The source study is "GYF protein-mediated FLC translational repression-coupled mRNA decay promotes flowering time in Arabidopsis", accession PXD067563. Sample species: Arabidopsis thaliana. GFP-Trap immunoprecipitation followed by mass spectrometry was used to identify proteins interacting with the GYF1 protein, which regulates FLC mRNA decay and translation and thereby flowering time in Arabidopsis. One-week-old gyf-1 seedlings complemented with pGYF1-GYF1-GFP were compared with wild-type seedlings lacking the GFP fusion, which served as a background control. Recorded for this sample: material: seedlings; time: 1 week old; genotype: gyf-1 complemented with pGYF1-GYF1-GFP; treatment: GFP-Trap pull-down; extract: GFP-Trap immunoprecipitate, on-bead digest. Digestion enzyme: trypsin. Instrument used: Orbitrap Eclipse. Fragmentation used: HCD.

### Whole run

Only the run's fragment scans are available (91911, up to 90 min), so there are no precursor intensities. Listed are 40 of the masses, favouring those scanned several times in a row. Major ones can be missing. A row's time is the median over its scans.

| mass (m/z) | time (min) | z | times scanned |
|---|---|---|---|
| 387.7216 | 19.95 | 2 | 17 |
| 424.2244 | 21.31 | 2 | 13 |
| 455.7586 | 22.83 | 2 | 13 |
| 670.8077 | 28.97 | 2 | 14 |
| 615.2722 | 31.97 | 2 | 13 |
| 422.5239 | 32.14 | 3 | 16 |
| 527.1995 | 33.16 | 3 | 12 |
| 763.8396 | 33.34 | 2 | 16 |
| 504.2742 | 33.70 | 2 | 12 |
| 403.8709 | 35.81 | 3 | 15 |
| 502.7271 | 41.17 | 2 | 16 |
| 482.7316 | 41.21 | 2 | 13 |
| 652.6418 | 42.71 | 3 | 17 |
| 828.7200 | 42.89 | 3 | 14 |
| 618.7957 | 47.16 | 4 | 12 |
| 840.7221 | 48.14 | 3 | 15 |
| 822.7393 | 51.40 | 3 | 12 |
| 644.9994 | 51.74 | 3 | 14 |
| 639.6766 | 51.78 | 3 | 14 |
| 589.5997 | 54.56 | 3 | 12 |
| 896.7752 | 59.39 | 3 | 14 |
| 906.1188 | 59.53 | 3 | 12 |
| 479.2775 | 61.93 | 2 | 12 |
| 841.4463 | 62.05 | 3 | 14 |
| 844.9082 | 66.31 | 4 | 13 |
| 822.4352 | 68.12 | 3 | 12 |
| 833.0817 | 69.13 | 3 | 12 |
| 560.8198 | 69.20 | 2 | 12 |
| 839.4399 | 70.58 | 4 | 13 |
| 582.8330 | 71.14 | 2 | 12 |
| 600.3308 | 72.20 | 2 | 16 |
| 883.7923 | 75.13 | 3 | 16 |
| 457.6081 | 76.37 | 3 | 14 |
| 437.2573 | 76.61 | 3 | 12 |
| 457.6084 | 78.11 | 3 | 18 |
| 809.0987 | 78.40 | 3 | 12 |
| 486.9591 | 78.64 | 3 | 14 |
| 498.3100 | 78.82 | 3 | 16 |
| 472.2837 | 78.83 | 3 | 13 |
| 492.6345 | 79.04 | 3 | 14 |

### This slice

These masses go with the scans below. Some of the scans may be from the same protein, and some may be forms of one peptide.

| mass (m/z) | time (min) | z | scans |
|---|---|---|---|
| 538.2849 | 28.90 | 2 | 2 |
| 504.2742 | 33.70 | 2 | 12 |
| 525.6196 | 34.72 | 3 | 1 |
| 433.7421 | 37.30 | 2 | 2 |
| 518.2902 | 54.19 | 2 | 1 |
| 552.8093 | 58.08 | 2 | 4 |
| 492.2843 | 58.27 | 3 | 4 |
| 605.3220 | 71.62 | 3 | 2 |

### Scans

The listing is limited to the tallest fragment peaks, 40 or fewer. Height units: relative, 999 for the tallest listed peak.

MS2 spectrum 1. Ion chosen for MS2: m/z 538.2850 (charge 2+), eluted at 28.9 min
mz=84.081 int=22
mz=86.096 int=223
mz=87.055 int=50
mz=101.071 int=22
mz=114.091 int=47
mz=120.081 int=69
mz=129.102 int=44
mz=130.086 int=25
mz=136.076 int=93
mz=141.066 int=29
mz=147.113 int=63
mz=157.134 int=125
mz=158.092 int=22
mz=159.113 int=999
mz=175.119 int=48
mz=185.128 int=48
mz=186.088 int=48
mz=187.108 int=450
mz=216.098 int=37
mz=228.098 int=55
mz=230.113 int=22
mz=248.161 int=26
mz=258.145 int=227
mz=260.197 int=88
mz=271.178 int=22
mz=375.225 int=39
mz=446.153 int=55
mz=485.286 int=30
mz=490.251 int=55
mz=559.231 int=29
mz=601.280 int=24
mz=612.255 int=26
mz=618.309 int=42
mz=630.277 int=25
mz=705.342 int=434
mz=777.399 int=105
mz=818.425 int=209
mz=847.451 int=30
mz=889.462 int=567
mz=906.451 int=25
Peak assignments: y1+ +K (147.113), y2+ +L (260.197), y3+ +D (375.225), y4+ +D (490.251), y5+ +Q (618.309), y6+ +S (705.342), y7+ +L (818.425), y8+ +A (889.462), b2+ +SV (187.108), b3+ +A (258.145), y1-H2O+ (129.102), y1-NH3+ (130.086), y5-NH3+ (601.280), a2+ (159.113), internal AL-CO (157.134), internal AL (185.128), internal SQ (216.098), internal SQDD (446.153), Imm-K-NH3 (84.081), Imm-L/I (86.096), Imm-Q (101.071)
Suggested sequence: SVALSQDDLK (very strong)

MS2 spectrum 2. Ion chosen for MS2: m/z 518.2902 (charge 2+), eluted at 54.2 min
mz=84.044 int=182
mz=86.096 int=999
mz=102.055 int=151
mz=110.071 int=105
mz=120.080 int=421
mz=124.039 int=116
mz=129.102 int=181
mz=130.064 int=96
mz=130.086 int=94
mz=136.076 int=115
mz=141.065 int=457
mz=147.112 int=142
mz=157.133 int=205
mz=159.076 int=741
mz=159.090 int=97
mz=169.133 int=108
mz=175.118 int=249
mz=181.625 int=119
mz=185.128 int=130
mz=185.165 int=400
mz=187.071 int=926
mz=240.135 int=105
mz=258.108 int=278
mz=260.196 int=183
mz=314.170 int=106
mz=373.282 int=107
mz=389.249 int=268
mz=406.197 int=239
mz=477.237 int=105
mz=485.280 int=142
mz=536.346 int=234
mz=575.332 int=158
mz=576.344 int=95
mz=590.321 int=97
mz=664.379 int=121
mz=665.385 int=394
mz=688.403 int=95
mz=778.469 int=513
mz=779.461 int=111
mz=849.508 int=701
Peak assignments: y1+ +K (147.112), y2+ +L (260.196), y3+ +L (373.282), y4+ +Y (536.346), y5+ +E (665.385), y6+ +L (778.469), y7+ +A (849.508), b2+ +GE (187.071), b3+ +A (258.108), y1-H2O+ (129.102), y1-NH3+ (130.086), a2+ (159.076), internal AL-CO (157.133), internal AL (185.128), internal EAL (314.170), internal LEY (406.197), internal ALEY (477.237), Imm-E-H2O (84.044), Imm-L/I (86.096), Imm-E (102.055), Imm-Y (136.076)
Suggested sequence: GEALEYLLK (very strong)

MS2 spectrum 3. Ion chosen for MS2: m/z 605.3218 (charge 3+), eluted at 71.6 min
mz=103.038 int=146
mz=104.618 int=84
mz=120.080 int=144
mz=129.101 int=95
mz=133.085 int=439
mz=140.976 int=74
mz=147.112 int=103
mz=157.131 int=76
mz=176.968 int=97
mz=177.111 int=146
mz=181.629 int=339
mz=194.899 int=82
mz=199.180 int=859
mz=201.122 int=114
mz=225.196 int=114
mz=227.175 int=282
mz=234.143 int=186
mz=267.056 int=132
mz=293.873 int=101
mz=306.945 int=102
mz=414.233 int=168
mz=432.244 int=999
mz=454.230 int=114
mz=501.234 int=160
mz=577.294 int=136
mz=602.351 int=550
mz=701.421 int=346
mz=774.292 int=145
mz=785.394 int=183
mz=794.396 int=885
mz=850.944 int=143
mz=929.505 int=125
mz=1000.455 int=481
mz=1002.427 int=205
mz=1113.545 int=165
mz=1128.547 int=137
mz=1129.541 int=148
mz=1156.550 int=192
Peak assignments: y1+ +K (147.112), y2+ +S (234.143), y4+ +PT (432.244), y6+ +GI (602.351), y7+ +V (701.421), y15++ (794.396), y16++ +L (850.944), b2+ +LL (227.175), b9+ (1000.455), b10+ +I (1113.545), y1-H2O+ (129.101), y4-H2O+ (414.233), y15-H2O++ (785.394), a2+ (199.180), internal LS (201.122)
Suggested sequence: LLSSGELYDIVGIPTSK with a sodium ion in place of a proton (+21.982 Da) (unlocalised) (strong)

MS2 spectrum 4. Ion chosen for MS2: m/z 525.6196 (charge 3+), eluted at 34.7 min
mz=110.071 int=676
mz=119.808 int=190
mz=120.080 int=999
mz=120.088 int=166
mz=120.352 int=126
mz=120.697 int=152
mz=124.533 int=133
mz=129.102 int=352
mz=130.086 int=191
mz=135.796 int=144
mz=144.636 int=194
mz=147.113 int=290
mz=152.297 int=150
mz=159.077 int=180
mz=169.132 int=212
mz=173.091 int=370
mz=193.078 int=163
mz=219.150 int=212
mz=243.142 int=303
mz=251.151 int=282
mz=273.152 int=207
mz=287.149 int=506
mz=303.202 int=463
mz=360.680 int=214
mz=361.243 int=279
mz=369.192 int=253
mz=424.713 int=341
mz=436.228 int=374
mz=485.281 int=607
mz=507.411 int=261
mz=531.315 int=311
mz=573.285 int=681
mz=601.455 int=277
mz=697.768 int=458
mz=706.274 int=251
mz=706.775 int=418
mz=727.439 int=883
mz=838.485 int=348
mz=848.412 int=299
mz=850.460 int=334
Peak assignments: y1+ +K (147.113), y3+ +GV (303.202), y5+ +LD (531.315), y7+ +PV (727.439), b2+ +HL (251.151), b4+ +GQ (436.228), b5+ +H (573.285), b5++ (287.149), b6++ +F (360.680), b7+ +Q (848.412), b7++ (424.713), y1-H2O+ (129.102), y1-NH3+ (130.086), Imm-H (110.071), Imm-F (120.080)
Suggested sequence: HLGQHFQPVLDGVK (very strong)

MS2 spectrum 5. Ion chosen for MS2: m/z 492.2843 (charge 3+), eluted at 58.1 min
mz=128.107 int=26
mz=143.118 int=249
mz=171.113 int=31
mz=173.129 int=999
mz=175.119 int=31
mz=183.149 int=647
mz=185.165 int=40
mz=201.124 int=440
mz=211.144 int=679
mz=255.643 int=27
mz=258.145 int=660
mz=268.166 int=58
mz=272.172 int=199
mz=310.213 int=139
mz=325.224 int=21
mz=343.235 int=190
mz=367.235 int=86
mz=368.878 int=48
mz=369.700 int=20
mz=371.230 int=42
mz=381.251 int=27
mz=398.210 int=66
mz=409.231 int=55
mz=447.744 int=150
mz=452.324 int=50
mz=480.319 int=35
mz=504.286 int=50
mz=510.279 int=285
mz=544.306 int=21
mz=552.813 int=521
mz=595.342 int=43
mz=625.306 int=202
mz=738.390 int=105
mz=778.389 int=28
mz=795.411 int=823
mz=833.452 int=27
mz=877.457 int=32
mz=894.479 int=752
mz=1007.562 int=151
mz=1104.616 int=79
Peak assignments: y1+ +R (175.119), y2+ +P (272.172), y3+ +H (409.231), y4+ +T (510.279), y4++ (255.643), y5+ +D (625.306), y6+ +L (738.390), y6++ (369.700), y7+ +G (795.411), y7++ (398.210), y8+ +V (894.479), y8++ (447.744), y9+ +L (1007.562), y9++ (504.286), y10+ +P (1104.616), y10++ (552.813), b2+ +SL (201.124), b3+ +G (258.145), b4+ +I (371.230), y7-NH3+ (778.389), y8-NH3+ (877.457), a2+ (173.129), a4+ (343.235), internal LG-CO (143.118), internal LG (171.113), internal IP-CO (183.149), internal IP (211.144), internal GIP (268.166), internal PLV (310.213), internal PLVG (367.235), internal LGIP (381.251), internal PLVGL (480.319), internal PLVGLD (595.342)
Suggested sequence: SLGIPLVGLDTHPR (very strong)

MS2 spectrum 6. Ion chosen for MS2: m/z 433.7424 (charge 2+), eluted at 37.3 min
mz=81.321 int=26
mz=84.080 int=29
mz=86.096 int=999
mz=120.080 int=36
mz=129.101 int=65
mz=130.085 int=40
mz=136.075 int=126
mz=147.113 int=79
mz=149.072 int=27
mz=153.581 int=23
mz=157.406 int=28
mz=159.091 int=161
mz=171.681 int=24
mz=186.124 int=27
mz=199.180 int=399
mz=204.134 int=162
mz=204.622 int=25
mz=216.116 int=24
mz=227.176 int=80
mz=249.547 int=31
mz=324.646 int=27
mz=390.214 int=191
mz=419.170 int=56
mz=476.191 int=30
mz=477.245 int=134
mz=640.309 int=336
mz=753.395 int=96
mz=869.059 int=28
Peak assignments: y1+ +K (147.113), y2+ +G (204.134), y3+ +W (390.214), y4+ +S (477.245), y5+ +Y (640.309), y6+ +I (753.395), b2+ +II (227.176), y1-H2O+ (129.101), y1-NH3+ (130.085), y2-H2O+ (186.124), a2+ (199.180), Imm-K-NH3 (84.080), Imm-L/I (86.096), Imm-Y (136.075), Imm-W (159.091)
Suggested sequence: IIYSWGK (very strong)

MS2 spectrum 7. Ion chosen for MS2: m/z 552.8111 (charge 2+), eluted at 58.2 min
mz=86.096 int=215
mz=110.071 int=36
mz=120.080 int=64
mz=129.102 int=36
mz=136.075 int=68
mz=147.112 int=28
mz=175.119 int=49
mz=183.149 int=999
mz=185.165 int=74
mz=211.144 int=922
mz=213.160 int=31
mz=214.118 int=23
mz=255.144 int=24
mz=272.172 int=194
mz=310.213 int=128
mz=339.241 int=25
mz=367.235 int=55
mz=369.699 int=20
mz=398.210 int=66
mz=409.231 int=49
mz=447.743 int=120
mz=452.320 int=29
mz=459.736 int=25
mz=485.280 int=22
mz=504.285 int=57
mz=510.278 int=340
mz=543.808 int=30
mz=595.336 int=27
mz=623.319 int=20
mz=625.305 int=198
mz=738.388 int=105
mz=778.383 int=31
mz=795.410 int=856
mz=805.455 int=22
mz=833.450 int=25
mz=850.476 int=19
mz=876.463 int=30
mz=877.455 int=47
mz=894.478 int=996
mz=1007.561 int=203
Compared with scan 5, this peptide measures about 370.22 Da lighter. The peaks in common include that scan's y6+, y6++, y7+, y7++, y8+, y8++, y9+ and y9++.
Peak assignments: y1+ +R (175.119), y2+ +P (272.172), y3+ +H (409.231), y4+ +T (510.278), y5+ +D (625.305), y6+ +L (738.388), y6++ (369.699), y7+ +G (795.410), y7++ (398.210), y8+ +V (894.478), y8++ (447.743), y9+ +L (1007.561), y9++ (504.285), b2+ +PL (211.144), b3+ +V (310.213), b4+ +G (367.235), b8+ (833.450), y2-NH3+ (255.144), y7-NH3+ (778.383), y8-H2O+ (876.463), y8-NH3+ (877.455), a2+ (183.149), a4+ (339.241), a8+ (805.455), parent-H2O++ (543.808), internal LV-CO (185.165), internal LV (213.160), Imm-L/I (86.096), Imm-H (110.071)
Suggested sequence: PLVGLDTHPR (very strong)

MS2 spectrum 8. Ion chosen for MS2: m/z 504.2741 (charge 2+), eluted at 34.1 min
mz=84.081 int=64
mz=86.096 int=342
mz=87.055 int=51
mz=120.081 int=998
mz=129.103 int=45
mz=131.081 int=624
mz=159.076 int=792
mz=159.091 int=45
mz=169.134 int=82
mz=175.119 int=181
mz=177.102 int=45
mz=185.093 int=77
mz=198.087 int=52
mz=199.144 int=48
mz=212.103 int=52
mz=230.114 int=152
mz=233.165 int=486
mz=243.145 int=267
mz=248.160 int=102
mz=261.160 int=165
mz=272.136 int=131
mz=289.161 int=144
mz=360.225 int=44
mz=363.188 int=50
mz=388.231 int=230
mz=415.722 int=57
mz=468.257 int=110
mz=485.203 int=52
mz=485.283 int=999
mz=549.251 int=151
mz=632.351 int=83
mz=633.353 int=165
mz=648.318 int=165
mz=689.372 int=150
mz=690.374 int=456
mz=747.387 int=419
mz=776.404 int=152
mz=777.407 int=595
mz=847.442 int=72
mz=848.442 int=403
Peak assignments: y2+ +TK (248.160), y3+ +D (363.188), y5+ +AD (549.251), y6+ +V (648.318), y7+ +V (747.387), b2+ +FI (261.160), b3+ +V (360.225), y1-H2O+ (129.103), a2+ (233.165), Imm-K-NH3 (84.081), Imm-L/I (86.096), Imm-F (120.081)
Suggested sequence: FIVVADDTK (very strong)

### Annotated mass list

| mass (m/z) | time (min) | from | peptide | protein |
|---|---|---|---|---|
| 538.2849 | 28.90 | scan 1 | SVALSQDDLK | RPI3 |
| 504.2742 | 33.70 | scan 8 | FIVVADDTK | RPI3 |
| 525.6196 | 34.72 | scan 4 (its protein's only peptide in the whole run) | HLGQHFQPVLDGVK | NRPA2 (rests on one peptide) |
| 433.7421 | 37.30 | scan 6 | IIYSWGK | SPP3B |
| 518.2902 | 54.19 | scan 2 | GEALEYLLK | SPP3B |
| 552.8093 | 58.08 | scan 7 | PLVGLDTHPR | RPI3 |
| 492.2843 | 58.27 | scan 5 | SLGIPLVGLDTHPR | RPI3 |
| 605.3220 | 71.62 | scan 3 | LLSSGELYDIVGIPTSK, carrying a sodium ion in place of a proton (+21.982 Da) at an undetermined site | RPI3 |

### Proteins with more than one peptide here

- Scans 1, 3, 5, 7 and 8: 5 peptides of Probable ribose-5-phosphate isomerase 3, chloroplastic (RPI3, Q9S726). These scans cover residues 40-49, 84-100, 108-121 and 159-167 of its 276 residues.
- Scans 2 and 6: 2 peptides of Probable sucrose-phosphatase 3b (SPP3B, Q93XN8). These scans cover residues 160-166 and 178-186 of its 423 residues.